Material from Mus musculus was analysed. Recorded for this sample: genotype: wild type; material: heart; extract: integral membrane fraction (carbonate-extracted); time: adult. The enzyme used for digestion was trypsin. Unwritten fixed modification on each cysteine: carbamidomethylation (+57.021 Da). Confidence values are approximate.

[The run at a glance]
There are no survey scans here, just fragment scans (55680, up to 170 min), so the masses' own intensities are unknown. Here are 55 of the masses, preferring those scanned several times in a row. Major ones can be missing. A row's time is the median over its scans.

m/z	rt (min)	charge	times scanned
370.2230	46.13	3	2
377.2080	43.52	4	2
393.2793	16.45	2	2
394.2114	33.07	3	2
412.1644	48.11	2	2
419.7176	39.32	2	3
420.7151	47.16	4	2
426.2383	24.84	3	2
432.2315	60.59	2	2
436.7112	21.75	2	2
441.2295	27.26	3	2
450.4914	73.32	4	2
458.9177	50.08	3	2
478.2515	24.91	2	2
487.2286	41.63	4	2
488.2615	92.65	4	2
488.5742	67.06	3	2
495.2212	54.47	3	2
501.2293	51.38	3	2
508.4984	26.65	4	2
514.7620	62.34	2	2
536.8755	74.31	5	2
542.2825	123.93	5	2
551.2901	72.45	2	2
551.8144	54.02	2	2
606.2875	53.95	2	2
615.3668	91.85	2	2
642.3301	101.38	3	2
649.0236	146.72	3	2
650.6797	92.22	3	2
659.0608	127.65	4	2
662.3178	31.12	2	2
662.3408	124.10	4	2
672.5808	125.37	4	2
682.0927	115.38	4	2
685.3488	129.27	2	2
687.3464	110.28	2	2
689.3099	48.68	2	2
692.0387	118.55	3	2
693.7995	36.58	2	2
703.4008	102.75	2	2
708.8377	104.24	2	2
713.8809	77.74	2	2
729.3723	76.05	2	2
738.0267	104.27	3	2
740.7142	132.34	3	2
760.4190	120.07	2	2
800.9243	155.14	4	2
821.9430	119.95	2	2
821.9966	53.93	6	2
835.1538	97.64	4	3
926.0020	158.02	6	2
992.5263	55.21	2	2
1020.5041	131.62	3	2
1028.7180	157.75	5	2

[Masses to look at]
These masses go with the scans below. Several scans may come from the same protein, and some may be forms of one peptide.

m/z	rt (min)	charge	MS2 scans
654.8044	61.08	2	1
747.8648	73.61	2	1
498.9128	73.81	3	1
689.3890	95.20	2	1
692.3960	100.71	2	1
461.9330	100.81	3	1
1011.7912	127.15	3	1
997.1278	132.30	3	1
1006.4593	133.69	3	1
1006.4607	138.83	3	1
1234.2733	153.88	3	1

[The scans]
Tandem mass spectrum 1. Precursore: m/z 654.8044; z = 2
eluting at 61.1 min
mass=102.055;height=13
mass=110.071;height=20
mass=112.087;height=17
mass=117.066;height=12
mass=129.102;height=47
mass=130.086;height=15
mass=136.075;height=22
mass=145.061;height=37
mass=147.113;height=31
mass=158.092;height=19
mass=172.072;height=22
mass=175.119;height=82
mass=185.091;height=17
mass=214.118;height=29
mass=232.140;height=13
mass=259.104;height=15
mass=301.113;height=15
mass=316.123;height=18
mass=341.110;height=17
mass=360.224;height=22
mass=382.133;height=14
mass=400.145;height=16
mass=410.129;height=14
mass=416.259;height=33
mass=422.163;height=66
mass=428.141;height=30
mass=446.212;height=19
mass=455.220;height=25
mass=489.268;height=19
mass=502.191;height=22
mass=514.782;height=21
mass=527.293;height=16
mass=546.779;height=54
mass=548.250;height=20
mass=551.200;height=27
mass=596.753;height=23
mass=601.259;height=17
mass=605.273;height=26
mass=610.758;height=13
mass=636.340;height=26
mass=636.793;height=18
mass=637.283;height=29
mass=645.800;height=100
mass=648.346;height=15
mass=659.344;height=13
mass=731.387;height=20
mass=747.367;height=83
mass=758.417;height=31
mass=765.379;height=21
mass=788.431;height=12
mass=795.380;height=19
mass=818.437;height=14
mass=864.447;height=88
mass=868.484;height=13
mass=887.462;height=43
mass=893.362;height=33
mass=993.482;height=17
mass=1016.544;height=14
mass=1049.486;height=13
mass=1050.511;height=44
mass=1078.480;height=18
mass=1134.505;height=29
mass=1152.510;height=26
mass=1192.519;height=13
Assignment: SGNGEVT[+27.9949]FENVK
Probability correct: 0.90
Protein: Electrogenic aspartate/glutamate antiporter SLC25A12, mitochondrial (Slc25a12, Q8BH59)
Assignments: 147.113 = y(1); 360.224 = y(3); 489.268 = y(4); 636.340 = y(5); 765.379 = y(6); 864.447 = y(7); 993.482 = y(8); 1050.511 = y(9); 145.061 = b(2); 259.104 = b(3); 316.123 = b(4); 129.102 = y(1)-H2O; 130.086 = y(1)-NH3; 747.367 = y(6)-H2O; 428.141 = b(5)-NH3; 117.066 = a(2); 645.800 = precursor-H2O(2+); 301.113 = internal NGE; 102.055 = imm E

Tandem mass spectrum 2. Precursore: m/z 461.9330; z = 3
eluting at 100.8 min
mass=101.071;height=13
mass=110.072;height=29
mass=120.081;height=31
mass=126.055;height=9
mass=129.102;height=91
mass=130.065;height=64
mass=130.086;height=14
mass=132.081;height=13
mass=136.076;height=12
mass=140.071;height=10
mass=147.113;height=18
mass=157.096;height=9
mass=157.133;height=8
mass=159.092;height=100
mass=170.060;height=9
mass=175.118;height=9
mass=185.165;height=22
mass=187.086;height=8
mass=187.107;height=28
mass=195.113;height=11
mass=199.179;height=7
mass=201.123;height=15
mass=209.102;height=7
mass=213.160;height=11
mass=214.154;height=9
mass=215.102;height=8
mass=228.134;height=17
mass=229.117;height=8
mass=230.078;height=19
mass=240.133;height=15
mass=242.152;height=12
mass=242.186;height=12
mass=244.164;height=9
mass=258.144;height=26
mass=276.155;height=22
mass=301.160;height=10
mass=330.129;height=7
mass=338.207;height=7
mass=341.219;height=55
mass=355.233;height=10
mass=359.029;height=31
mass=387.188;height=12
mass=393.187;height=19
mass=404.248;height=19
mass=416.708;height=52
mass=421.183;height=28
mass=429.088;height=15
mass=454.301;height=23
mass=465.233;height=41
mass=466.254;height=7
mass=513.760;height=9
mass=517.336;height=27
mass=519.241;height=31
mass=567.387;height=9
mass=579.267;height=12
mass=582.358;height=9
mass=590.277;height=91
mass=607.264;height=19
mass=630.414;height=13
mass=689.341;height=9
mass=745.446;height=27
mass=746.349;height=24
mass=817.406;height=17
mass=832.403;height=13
Assignment: IVQLLAGVADQT[+27.9949]K
Probability correct: 0.90
Protein: Electrogenic aspartate/glutamate antiporter SLC25A12, mitochondrial (Slc25a12, Q8BH59)
Assignments: 147.113 = y(1); 276.155 = y(2); 519.241 = y(4); 590.277 = y(5); 689.341 = y(6); 817.406 = y(8); 213.160 = b(2); 341.219 = b(3); 454.301 = b(4); 567.387 = b(5); 129.102 = y(1)-H2O; 130.086 = y(1)-NH3; 258.144 = y(2)-H2O; 387.188 = y(3)-NH3; 185.165 = a(2); 228.134 = internal AGV; 242.152 = internal LAG; 355.233 = internal QLL; 101.071 = imm Q

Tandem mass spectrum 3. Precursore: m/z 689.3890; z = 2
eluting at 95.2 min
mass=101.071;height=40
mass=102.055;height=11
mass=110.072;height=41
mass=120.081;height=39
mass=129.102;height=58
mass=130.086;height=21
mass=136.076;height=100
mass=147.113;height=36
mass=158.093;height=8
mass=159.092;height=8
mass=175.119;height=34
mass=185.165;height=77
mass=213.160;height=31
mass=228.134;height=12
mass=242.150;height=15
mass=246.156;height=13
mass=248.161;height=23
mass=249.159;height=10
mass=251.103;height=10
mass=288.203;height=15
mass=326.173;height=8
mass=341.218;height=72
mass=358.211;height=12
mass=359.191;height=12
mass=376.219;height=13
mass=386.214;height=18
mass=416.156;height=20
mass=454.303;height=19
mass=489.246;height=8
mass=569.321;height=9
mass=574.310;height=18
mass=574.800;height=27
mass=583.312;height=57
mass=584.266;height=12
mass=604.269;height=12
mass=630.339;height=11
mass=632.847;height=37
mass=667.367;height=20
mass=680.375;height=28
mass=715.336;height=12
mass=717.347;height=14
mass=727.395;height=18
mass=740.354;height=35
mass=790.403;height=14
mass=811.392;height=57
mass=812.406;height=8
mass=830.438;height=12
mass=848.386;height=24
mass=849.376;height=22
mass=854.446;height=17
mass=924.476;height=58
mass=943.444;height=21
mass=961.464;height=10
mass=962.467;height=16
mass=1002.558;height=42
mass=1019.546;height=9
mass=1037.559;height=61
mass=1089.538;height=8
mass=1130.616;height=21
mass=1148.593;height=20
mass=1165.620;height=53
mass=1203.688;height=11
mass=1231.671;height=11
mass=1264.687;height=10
Compared with scan 2, this peptide measures about 6.01 Da lighter. The peaks in common include scan 2's b(2), b(3), b(4) and y(1). Shifted by that mass: that scan's y(5) to 584.266, y(8) to 811.392.
Assignment: IVQLLAGVADQTK plus a sodium ion in place of a proton (+21.982 Da), site not determined
Probability correct: 0.90
Protein: Electrogenic aspartate/glutamate antiporter SLC25A12, mitochondrial (Slc25a12, Q8BH59)
Assignments: 147.113 = y(1); 248.161 = y(2); 376.219 = y(3); 584.266 = y(5); 740.354 = y(7); 811.392 = y(8); 924.476 = y(9); 1037.559 = y(10); 1165.620 = y(11); 583.312 = y(11)(2+); 1264.687 = y(12); 632.847 = y(12)(2+); 213.160 = b(2); 341.218 = b(3); 454.303 = b(4); 1002.558 = b(10); 1130.616 = b(11); 1231.671 = b(12); 129.102 = y(1)-H2O; 130.086 = y(1)-NH3; 358.211 = y(3)-H2O; 359.191 = y(3)-NH3; 1019.546 = y(10)-H2O; 1148.593 = y(11)-NH3; 574.310 = y(11)-H2O(2+); 574.800 = y(11)-NH3(2+); 185.165 = a(2); 228.134 = internal VQ; 242.150 = internal QL; 101.071 = imm Q

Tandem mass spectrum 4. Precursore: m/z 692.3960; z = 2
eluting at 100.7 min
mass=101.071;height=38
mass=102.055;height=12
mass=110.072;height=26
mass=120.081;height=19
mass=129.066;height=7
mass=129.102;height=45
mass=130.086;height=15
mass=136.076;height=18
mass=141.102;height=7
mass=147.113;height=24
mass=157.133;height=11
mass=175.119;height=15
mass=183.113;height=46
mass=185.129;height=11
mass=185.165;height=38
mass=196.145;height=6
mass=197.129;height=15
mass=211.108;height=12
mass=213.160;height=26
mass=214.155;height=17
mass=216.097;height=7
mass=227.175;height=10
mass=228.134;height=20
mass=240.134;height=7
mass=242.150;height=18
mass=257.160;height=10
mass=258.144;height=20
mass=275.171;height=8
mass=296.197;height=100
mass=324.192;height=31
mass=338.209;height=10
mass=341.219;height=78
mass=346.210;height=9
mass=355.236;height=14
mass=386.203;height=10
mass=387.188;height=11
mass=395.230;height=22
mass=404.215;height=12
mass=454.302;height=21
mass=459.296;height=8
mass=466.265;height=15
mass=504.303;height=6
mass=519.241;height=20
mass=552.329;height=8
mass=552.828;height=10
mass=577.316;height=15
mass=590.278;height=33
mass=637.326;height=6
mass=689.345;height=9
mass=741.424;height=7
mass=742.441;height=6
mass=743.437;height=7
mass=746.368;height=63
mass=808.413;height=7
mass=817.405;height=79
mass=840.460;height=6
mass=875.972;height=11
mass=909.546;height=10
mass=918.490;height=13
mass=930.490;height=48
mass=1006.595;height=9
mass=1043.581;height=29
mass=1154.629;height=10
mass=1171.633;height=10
Same neutral mass as scan 2, in a different charge state and at about the same time. Recurring here: that scan's b(2), b(3), b(4), y(1), y(4), y(5), y(6) and y(8).
Assignment: IVQLLAGVADQT[+27.9949]K
Probability correct: 0.90
Protein: Electrogenic aspartate/glutamate antiporter SLC25A12, mitochondrial (Slc25a12, Q8BH59)
Assignments: 147.113 = y(1); 404.215 = y(3); 519.241 = y(4); 590.278 = y(5); 689.345 = y(6); 746.368 = y(7); 817.405 = y(8); 930.490 = y(9); 1043.581 = y(10); 1171.633 = y(11); 213.160 = b(2); 341.219 = b(3); 454.302 = b(4); 129.102 = y(1)-H2O; 130.086 = y(1)-NH3; 258.144 = y(2)-H2O; 386.203 = y(3)-H2O; 387.188 = y(3)-NH3; 577.316 = y(11)-H2O(2+); 324.192 = b(3)-NH3; 185.165 = a(2); 129.066 = internal AG; 157.133 = internal LA-CO; 185.129 = internal LA; 214.155 = internal QL-CO; 227.175 = internal LL; 228.134 = internal VQ; 242.150 = internal QL; 355.236 = internal QLL; 101.071 = imm Q

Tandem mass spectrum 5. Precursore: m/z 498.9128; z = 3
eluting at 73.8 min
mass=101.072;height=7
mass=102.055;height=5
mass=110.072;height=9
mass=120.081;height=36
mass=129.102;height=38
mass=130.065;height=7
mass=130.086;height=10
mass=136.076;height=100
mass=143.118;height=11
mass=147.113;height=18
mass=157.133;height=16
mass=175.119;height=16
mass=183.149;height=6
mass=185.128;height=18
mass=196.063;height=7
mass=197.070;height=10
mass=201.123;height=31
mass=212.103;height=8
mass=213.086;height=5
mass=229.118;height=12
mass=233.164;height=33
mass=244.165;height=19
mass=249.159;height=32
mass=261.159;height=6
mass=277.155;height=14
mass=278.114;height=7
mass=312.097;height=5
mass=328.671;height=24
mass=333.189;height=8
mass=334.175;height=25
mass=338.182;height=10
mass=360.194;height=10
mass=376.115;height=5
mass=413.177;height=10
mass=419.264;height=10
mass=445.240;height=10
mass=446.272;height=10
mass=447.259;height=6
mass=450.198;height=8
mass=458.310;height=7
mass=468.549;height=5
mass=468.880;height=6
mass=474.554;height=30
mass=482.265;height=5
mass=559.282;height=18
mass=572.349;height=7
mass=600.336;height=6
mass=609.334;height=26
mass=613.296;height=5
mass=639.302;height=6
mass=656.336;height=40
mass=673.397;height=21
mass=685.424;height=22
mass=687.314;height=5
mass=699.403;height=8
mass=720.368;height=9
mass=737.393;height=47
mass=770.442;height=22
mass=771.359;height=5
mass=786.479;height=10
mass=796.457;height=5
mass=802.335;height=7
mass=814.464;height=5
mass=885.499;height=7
Assignment: YLGLYNDPNSNPK
Probability correct: 0.99
Protein: Electrogenic aspartate/glutamate antiporter SLC25A12, mitochondrial (Slc25a12, Q8BH59)
Assignments: 147.113 = y(1); 244.165 = y(2); 445.240 = y(4); 559.282 = y(5); 656.336 = y(6); 328.671 = y(6)(2+); 771.359 = y(7); 277.155 = b(2); 334.175 = b(3); 447.259 = b(4); 129.102 = y(1)-H2O; 130.086 = y(1)-NH3; 639.302 = y(6)-NH3; 249.159 = a(2); 419.264 = a(4); 413.177 = internal PNSN; 136.076 = imm Y

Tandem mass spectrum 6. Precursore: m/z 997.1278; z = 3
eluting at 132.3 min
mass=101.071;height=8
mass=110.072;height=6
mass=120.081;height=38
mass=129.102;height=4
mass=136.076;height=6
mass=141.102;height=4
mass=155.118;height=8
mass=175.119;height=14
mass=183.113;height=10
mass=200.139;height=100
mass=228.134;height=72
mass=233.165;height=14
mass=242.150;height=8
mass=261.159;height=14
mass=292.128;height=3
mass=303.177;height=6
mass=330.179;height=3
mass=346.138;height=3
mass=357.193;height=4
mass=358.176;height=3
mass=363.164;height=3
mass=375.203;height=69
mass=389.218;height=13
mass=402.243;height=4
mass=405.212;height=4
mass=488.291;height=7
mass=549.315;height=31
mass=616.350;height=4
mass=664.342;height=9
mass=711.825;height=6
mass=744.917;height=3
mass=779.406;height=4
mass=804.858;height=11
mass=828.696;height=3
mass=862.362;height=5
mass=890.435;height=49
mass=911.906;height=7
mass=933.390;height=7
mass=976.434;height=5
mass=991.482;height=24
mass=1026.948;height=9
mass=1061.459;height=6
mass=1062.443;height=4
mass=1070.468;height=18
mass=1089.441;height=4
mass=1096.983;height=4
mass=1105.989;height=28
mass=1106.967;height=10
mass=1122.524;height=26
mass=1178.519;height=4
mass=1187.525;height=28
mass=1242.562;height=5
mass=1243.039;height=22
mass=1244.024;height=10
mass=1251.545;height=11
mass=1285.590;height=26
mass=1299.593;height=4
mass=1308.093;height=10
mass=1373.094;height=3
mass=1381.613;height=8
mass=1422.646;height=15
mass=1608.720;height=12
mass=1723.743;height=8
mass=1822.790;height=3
Assignment: NIFLQYASTEVDGEHYMTPEDFVQR
Probability correct: 0.99
Protein: Electrogenic aspartate/glutamate antiporter SLC25A12, mitochondrial (Slc25a12, Q8BH59)
Assignments: 175.119 = y(1); 303.177 = y(2); 402.243 = y(3); 549.315 = y(4); 664.342 = y(5); 890.435 = y(7); 991.482 = y(8); 1122.524 = y(9); 1285.590 = y(10); 1422.646 = y(11); 711.825 = y(11)(2+); 1608.720 = y(13); 804.858 = y(13)(2+); 1723.743 = y(14); 862.362 = y(14)(2+); 1822.790 = y(15); 911.906 = y(15)(2+); 976.434 = y(16)(2+); 1026.948 = y(17)(2+); 1070.468 = y(18)(2+); 1105.989 = y(19)(2+); 1187.525 = y(20)(2+); 1251.545 = y(21)(2+); 1308.093 = y(22)(2+); 1381.613 = y(23)(2+); 228.134 = b(2); 375.203 = b(3); 488.291 = b(4); 616.350 = b(5); 779.406 = b(6); 1061.459 = y(18)-H2O(2+); 1096.983 = y(19)-H2O(2+); 1178.519 = y(20)-H2O(2+); 1243.039 = y(21)-NH3(2+); 1299.593 = y(22)-NH3(2+); 1373.094 = y(23)-NH3(2+); 357.193 = b(3)-H2O; 358.176 = b(3)-NH3; 200.139 = a(2); 233.165 = internal IF-CO; 242.150 = internal LQ; 261.159 = internal IF; 292.128 = internal QY; 363.164 = internal QYA; 389.218 = internal FLQ; 405.212 = internal LQY; 101.071 = imm Q; 110.072 = imm H; 120.081 = imm F; 136.076 = imm Y

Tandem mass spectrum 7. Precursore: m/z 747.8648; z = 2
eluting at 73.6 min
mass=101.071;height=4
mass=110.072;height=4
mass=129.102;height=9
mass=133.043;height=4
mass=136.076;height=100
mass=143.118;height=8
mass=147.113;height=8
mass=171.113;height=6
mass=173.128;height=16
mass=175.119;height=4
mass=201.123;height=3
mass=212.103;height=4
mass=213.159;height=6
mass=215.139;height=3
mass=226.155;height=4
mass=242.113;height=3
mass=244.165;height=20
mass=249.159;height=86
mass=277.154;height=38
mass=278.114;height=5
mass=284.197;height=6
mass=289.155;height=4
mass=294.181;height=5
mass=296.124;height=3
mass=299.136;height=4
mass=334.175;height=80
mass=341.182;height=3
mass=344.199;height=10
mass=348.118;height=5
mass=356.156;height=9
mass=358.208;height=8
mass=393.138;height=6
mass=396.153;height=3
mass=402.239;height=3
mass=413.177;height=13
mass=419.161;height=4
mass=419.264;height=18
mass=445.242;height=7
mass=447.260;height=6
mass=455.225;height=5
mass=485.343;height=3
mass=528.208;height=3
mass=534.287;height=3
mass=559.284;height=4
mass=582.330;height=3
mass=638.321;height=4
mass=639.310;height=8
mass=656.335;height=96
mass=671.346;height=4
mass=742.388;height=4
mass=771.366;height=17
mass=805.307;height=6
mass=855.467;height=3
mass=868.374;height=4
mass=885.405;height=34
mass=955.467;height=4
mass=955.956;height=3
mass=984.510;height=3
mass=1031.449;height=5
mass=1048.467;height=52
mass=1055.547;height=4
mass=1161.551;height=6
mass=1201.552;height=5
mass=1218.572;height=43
The same neutral mass as scan 5, at another charge and at about the same time. Recurring here: that scan's b(3), b(4), y(1), y(2), y(4), y(5), y(6) and y(7).
Assignment: YLGLYNDPNSNPK
Probability correct: 0.99
Protein: Electrogenic aspartate/glutamate antiporter SLC25A12, mitochondrial (Slc25a12, Q8BH59)
Assignments: 147.113 = y(1); 244.165 = y(2); 358.208 = y(3); 445.242 = y(4); 559.284 = y(5); 656.335 = y(6); 771.366 = y(7); 885.405 = y(8); 1048.467 = y(9); 1161.551 = y(10); 1218.572 = y(11); 277.154 = b(2); 334.175 = b(3); 447.260 = b(4); 129.102 = y(1)-H2O; 226.155 = y(2)-H2O; 341.182 = y(3)-NH3; 638.321 = y(6)-H2O; 639.310 = y(6)-NH3; 868.374 = y(8)-NH3; 1031.449 = y(9)-NH3; 1201.552 = y(11)-NH3; 249.159 = a(2); 419.264 = a(4); 143.118 = internal LG-CO; 171.113 = internal LG; 212.103 = internal PN; 278.114 = internal YN; 284.197 = internal LGL; 299.136 = internal PNS; 393.138 = internal YND; 413.177 = internal PNSN; 136.076 = imm Y

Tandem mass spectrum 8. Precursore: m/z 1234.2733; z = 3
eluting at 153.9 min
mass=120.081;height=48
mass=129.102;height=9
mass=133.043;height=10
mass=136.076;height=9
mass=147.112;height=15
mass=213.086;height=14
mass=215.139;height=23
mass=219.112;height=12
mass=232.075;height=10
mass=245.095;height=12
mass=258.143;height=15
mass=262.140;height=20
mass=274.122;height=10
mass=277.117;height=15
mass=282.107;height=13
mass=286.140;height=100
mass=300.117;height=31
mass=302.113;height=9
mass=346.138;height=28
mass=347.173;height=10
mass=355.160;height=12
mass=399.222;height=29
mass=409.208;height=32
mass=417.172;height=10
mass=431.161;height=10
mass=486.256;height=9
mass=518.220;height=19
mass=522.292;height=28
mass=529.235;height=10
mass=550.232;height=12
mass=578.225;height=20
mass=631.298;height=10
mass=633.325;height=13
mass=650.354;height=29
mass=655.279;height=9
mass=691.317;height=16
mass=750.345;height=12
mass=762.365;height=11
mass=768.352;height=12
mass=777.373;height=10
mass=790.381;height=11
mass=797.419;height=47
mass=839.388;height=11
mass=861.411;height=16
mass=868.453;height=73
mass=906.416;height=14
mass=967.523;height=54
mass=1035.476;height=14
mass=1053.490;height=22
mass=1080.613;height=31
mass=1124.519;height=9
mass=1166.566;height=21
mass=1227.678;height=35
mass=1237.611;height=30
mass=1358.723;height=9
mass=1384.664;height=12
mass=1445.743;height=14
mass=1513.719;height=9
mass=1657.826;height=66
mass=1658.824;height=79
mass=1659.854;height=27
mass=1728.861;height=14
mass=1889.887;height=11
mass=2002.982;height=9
Assignment: DGLISYQEFLAFESVLCAPDSMFIVAFQLFDK
Probability correct: 0.99
Protein: Electrogenic aspartate/glutamate antiporter SLC25A12, mitochondrial (Slc25a12, Q8BH59)
Assignments: 147.112 = y(1); 262.140 = y(2); 409.208 = y(3); 522.292 = y(4); 650.354 = y(5); 797.419 = y(6); 868.453 = y(7); 967.523 = y(8); 1080.613 = y(9); 1227.678 = y(10); 1358.723 = y(11); 1445.743 = y(12); 1657.826 = y(14); 1728.861 = y(15); 286.140 = b(3); 399.222 = b(4); 486.256 = b(5); 777.373 = b(7); 906.416 = b(8); 1053.490 = b(9); 1166.566 = b(10); 1237.611 = b(11); 1384.664 = b(12); 1513.719 = b(13); 129.102 = y(1)-H2O; 633.325 = y(5)-NH3; 631.298 = b(6)-H2O; 1035.476 = b(9)-H2O; 258.143 = a(3); 213.086 = internal PD; 219.112 = internal AF; 232.075 = internal CA; 274.122 = internal LC; 277.117 = internal EF; 282.107 = internal PDS-H2O; 300.117 = internal PDS; 347.173 = internal AFQ; 431.161 = internal PDSM; 578.225 = internal PDSMF; 120.081 = imm F; 133.043 = imm C(cam); 136.076 = imm Y; 1658.824 = y(14) iso1

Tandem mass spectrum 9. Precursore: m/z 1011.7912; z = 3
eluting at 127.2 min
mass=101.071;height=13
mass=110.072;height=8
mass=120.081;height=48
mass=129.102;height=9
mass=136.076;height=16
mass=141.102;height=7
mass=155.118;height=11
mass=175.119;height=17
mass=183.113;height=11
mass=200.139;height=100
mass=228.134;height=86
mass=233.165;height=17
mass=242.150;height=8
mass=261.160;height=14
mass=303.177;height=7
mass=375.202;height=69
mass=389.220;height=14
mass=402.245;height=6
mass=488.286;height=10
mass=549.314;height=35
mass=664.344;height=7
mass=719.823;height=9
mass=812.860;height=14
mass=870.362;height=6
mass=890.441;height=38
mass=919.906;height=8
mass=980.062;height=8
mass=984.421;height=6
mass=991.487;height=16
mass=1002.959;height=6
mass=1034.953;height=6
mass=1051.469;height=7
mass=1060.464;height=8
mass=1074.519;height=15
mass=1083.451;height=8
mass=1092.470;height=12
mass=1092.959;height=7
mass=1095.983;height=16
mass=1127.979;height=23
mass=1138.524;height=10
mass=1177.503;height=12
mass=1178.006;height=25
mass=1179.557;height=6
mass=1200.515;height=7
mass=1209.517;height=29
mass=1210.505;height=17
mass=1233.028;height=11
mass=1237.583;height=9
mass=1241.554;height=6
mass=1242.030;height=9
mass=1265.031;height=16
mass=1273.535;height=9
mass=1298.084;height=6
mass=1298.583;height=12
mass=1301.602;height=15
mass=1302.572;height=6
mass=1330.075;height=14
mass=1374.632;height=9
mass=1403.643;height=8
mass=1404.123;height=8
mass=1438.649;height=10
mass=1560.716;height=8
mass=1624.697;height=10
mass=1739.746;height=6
Relative to scan 6, the neutral mass is about 43.99 Da heavier. Shared peaks include that scan's b(4), y(1), y(2), y(3), y(4), y(5), y(7) and y(8). Shifted by that mass, divided by the ion's charge: that scan's y(18)(2+) to 1092.470, y(19)(2+) to 1127.979, y(20)(2+) to 1209.517, y(21)(2+) to 1273.535, y(22)(2+) to 1330.075.
Assignment: NIFLQYAS[+27.9949]TEVDGEHYM[+15.9949]TPEDFVQR
Probability correct: 0.85
Protein: Electrogenic aspartate/glutamate antiporter SLC25A12, mitochondrial (Slc25a12, Q8BH59)
Assignments: 175.119 = y(1); 303.177 = y(2); 402.245 = y(3); 549.314 = y(4); 664.344 = y(5); 890.441 = y(7); 991.487 = y(8); 1138.524 = y(9); 1301.602 = y(10); 1438.649 = y(11); 719.823 = y(11)(2+); 1624.697 = y(13); 812.860 = y(13)(2+); 1739.746 = y(14); 870.362 = y(14)(2+); 919.906 = y(15)(2+); 984.421 = y(16)(2+); 1034.953 = y(17)(2+); 1092.470 = y(18)(2+); 1127.979 = y(19)(2+); 1209.517 = y(20)(2+); 1273.535 = y(21)(2+); 1330.075 = y(22)(2+); 1403.643 = y(23)(2+); 228.134 = b(2); 375.202 = b(3); 488.286 = b(4); 1074.519 = y(9)-CH4SO; 1237.583 = y(10)-CH4SO; 1560.716 = y(13)-CH4SO; 1060.464 = y(18)-CH4SO(2+); 1083.451 = y(18)-H2O(2+); 1095.983 = y(19)-CH4SO(2+); 1200.515 = y(20)-H2O(2+); 1265.031 = y(21)-NH3(2+); 1298.084 = y(22)-CH4SO(2+); 200.139 = a(2); 233.165 = internal IF-CO; 242.150 = internal LQ; 261.160 = internal IF; 389.220 = internal FLQ; 101.071 = imm Q; 110.072 = imm H; 120.081 = imm F; 136.076 = imm Y; 1298.583 = y(22)-CH4SO(2+) iso1

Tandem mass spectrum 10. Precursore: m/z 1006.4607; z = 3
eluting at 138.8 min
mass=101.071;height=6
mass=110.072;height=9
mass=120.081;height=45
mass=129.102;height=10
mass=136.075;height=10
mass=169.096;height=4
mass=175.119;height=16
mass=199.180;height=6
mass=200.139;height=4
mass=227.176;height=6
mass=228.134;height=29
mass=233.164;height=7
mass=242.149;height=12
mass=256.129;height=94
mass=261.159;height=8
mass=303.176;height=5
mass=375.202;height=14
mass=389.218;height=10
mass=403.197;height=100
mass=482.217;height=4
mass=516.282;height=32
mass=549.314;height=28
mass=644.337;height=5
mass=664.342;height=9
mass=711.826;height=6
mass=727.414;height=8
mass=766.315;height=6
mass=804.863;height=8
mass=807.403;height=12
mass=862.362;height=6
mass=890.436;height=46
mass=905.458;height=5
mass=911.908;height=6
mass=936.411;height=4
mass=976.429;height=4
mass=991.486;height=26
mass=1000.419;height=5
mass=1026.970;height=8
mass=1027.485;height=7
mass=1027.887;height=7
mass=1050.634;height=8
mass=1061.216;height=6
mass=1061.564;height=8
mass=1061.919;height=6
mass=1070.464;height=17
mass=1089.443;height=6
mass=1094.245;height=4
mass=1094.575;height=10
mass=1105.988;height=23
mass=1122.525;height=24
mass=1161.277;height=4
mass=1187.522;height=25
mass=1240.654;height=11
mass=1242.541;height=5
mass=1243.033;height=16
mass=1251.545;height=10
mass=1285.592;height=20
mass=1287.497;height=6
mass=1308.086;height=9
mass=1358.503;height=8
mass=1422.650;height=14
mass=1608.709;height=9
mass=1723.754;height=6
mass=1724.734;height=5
Against scan 9, this peptide measures about 15.99 Da lighter. Shared peaks include scan 9's y(1), y(2), y(4), y(5), y(7) and y(8). Moved by the same mass, divided by the ion's charge: that scan's y(9) to 1122.525, y(10) to 1285.592, y(11) to 1422.650, y(11)(2+) to 711.826, y(13) to 1608.709.
Assignment: [+27.9949]-NIFLQYASTEVDGEHYMTPEDFVQR
Probability correct: 0.90
Protein: Electrogenic aspartate/glutamate antiporter SLC25A12, mitochondrial (Slc25a12, Q8BH59)
Assignments: 175.119 = y(1); 303.176 = y(2); 549.314 = y(4); 664.342 = y(5); 890.436 = y(7); 991.486 = y(8); 1122.525 = y(9); 1285.592 = y(10); 1422.650 = y(11); 711.826 = y(11)(2+); 1608.709 = y(13); 804.863 = y(13)(2+); 1723.754 = y(14); 862.362 = y(14)(2+); 911.908 = y(15)(2+); 976.429 = y(16)(2+); 1070.464 = y(18)(2+); 1105.988 = y(19)(2+); 1187.522 = y(20)(2+); 1251.545 = y(21)(2+); 1308.086 = y(22)(2+); 256.129 = b(2); 403.197 = b(3); 516.282 = b(4); 644.337 = b(5); 807.403 = b(6); 1242.541 = y(21)-H2O(2+); 1243.033 = y(21)-NH3(2+); 228.134 = a(2); 375.202 = a(3); 233.164 = internal IF-CO; 242.149 = internal LQ; 261.159 = internal IF; 389.218 = internal FLQ; 101.071 = imm Q; 110.072 = imm H; 120.081 = imm F; 136.075 = imm Y

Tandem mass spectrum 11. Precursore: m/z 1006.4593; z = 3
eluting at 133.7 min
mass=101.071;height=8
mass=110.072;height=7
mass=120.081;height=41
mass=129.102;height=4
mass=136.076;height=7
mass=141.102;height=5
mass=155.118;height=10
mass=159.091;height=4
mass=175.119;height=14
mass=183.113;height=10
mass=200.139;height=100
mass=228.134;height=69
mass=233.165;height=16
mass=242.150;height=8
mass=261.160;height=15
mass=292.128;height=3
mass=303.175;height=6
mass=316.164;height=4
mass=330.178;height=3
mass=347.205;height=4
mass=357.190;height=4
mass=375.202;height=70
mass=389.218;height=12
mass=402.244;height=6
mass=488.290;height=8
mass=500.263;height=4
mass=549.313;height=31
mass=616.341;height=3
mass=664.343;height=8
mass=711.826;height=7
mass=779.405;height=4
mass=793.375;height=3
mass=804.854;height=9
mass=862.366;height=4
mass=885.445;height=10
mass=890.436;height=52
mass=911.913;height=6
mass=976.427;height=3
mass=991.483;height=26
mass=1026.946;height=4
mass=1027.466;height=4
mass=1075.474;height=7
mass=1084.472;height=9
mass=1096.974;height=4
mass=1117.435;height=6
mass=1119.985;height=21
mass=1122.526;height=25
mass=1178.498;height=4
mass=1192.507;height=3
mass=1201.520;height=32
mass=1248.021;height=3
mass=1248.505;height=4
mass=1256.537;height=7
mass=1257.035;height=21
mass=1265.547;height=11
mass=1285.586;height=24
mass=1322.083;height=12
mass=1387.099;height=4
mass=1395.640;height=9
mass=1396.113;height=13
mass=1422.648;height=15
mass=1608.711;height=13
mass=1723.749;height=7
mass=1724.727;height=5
Same precursor as scan 10, but 5 min earlier. A modification may sit on another residue here, which would move the fragments between the two sites. Shared peaks include scan 10's y(11), y(11)(2+), y(13), y(13)(2+), y(14), y(14)(2+), y(15)(2+) and y(16)(2+).
Assignment: NIFLQYAS[+27.9949]TEVDGEHYMTPEDFVQR
Probability correct: 0.80
Close rivals: NIFLQYAST[+27.9949]EVDGEHYMTPEDFVQR (0.05)
Protein: Electrogenic aspartate/glutamate antiporter SLC25A12, mitochondrial (Slc25a12, Q8BH59)
Assignments (first sequence): 175.119 = y(1); 303.175 = y(2); 402.244 = y(3); 549.313 = y(4); 664.343 = y(5); 793.375 = y(6); 890.436 = y(7); 991.483 = y(8); 1122.526 = y(9); 1285.586 = y(10); 1422.648 = y(11); 711.826 = y(11)(2+); 1608.711 = y(13); 804.854 = y(13)(2+); 1723.749 = y(14); 862.366 = y(14)(2+); 911.913 = y(15)(2+); 976.427 = y(16)(2+); 1026.946 = y(17)(2+); 1084.472 = y(18)(2+); 1119.985 = y(19)(2+); 1201.520 = y(20)(2+); 1265.547 = y(21)(2+); 1322.083 = y(22)(2+); 1395.640 = y(23)(2+); 228.134 = b(2); 375.202 = b(3); 488.290 = b(4); 616.341 = b(5); 779.405 = b(6); 1075.474 = y(18)-H2O(2+); 1192.507 = y(20)-H2O(2+); 1256.537 = y(21)-H2O(2+); 1257.035 = y(21)-NH3(2+); 1387.099 = y(23)-NH3(2+); 357.190 = b(3)-H2O; 200.139 = a(2); 347.205 = a(3); 233.165 = internal IF-CO; 242.150 = internal LQ; 261.160 = internal IF; 292.128 = internal QY; 389.218 = internal FLQ; 101.071 = imm Q; 110.072 = imm H; 120.081 = imm F; 136.076 = imm Y

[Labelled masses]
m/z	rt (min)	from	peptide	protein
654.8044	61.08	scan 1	SGNGEVT[+27.9949]FENVK	Slc25a12
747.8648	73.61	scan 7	YLGLYNDPNSNPK	Slc25a12
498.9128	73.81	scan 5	YLGLYNDPNSNPK	Slc25a12
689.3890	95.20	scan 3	IVQLLAGVADQTK, carrying a sodium ion in place of a proton (+21.982 Da) at an undetermined site	Slc25a12
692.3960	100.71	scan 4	IVQLLAGVADQT[+27.9949]K	Slc25a12
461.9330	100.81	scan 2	IVQLLAGVADQT[+27.9949]K	Slc25a12
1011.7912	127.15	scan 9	NIFLQYAS[+27.9949]TEVDGEHYM[+15.9949]TPEDFVQR	Slc25a12
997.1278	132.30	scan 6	NIFLQYASTEVDGEHYMTPEDFVQR	Slc25a12
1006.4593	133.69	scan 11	NIFLQYAS[+27.9949]TEVDGEHYMTPEDFVQR (site uncertain)	Slc25a12
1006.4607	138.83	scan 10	[+27.9949]-NIFLQYASTEVDGEHYMTPEDFVQR	Slc25a12
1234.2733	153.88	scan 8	DGLISYQEFLAFESVLCAPDSMFIVAFQLFDK	Slc25a12

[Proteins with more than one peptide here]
- Scans 1, 2, 3, 4, 5, 6, 7, 8, 9, 10 and 11: 5 peptides of Electrogenic aspartate/glutamate antiporter SLC25A12, mitochondrial (Slc25a12, Q8BH59). These scans cover residues 18-112 of its 677 residues.